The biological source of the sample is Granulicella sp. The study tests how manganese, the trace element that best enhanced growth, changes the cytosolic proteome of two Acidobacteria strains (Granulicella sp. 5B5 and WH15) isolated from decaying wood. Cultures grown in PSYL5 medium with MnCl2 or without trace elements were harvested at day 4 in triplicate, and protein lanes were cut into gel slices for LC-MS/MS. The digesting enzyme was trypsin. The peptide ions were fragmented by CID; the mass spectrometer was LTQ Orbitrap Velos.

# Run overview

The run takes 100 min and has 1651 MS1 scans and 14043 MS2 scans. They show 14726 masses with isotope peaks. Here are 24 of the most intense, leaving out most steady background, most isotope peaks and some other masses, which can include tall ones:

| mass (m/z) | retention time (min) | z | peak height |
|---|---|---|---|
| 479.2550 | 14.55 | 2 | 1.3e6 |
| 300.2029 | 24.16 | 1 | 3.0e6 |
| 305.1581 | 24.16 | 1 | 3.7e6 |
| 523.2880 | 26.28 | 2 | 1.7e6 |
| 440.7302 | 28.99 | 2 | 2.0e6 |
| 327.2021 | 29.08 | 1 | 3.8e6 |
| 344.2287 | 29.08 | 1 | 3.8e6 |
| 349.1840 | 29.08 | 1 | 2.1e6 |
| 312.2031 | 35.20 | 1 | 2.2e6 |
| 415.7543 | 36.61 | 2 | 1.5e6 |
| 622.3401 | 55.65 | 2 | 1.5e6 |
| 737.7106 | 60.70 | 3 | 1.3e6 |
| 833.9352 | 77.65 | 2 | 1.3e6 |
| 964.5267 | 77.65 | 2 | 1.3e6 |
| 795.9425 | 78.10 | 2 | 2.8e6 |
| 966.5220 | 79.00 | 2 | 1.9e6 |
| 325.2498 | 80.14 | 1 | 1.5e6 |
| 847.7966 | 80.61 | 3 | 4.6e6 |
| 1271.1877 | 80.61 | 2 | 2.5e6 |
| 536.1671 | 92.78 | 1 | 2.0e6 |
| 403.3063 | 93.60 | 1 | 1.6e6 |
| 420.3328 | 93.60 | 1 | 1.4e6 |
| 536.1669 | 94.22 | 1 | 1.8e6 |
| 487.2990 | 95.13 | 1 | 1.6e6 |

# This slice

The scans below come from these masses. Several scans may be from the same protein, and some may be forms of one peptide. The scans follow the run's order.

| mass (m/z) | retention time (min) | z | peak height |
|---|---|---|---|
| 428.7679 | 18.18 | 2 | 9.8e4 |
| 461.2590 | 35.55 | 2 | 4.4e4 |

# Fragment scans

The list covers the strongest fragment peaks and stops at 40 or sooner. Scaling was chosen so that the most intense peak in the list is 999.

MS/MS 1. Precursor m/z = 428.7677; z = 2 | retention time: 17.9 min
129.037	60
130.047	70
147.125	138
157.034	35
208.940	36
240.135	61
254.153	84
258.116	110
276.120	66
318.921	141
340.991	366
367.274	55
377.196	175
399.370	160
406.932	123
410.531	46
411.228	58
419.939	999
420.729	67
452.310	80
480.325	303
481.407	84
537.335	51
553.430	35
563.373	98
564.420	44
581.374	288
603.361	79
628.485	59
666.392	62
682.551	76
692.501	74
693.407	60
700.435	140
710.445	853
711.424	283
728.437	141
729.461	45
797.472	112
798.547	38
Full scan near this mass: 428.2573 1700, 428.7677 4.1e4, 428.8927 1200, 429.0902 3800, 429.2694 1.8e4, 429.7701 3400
Peptide call: RPLITEK, very high, 99%
Protein: Large ribosomal subunit protein uL23 (rplW, A0A4Q0SYP6, Granulicella sibirica)
Peak labels:
377.196: y3
603.361: y5
700.435: y6
254.153: b2
480.325: b4
581.374: b5
710.445: b6
563.373: b5-H2O
693.407: b6-NH3

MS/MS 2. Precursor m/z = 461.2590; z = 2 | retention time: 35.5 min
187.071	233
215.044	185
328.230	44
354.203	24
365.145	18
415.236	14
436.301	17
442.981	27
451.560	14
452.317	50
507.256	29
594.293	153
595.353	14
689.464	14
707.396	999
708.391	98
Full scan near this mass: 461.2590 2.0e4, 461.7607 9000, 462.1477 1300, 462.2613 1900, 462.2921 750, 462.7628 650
Peptide call: TILSAASMK, high, 90%
Protein: RNA-binding protein KhpA (khpA, A0A7W7ZD75, Granulicella aggregans)
Peak labels:
507.256: y5
594.293: y6
707.396: y7
354.203: y7^2+
328.230: b3
708.391: y7 13C

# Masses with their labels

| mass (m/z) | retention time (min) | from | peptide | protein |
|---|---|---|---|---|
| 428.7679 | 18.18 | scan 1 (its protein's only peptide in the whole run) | RPLITEK | rplW (rests on one peptide) |
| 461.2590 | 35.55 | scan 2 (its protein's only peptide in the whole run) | TILSAASMK | khpA (rests on one peptide) |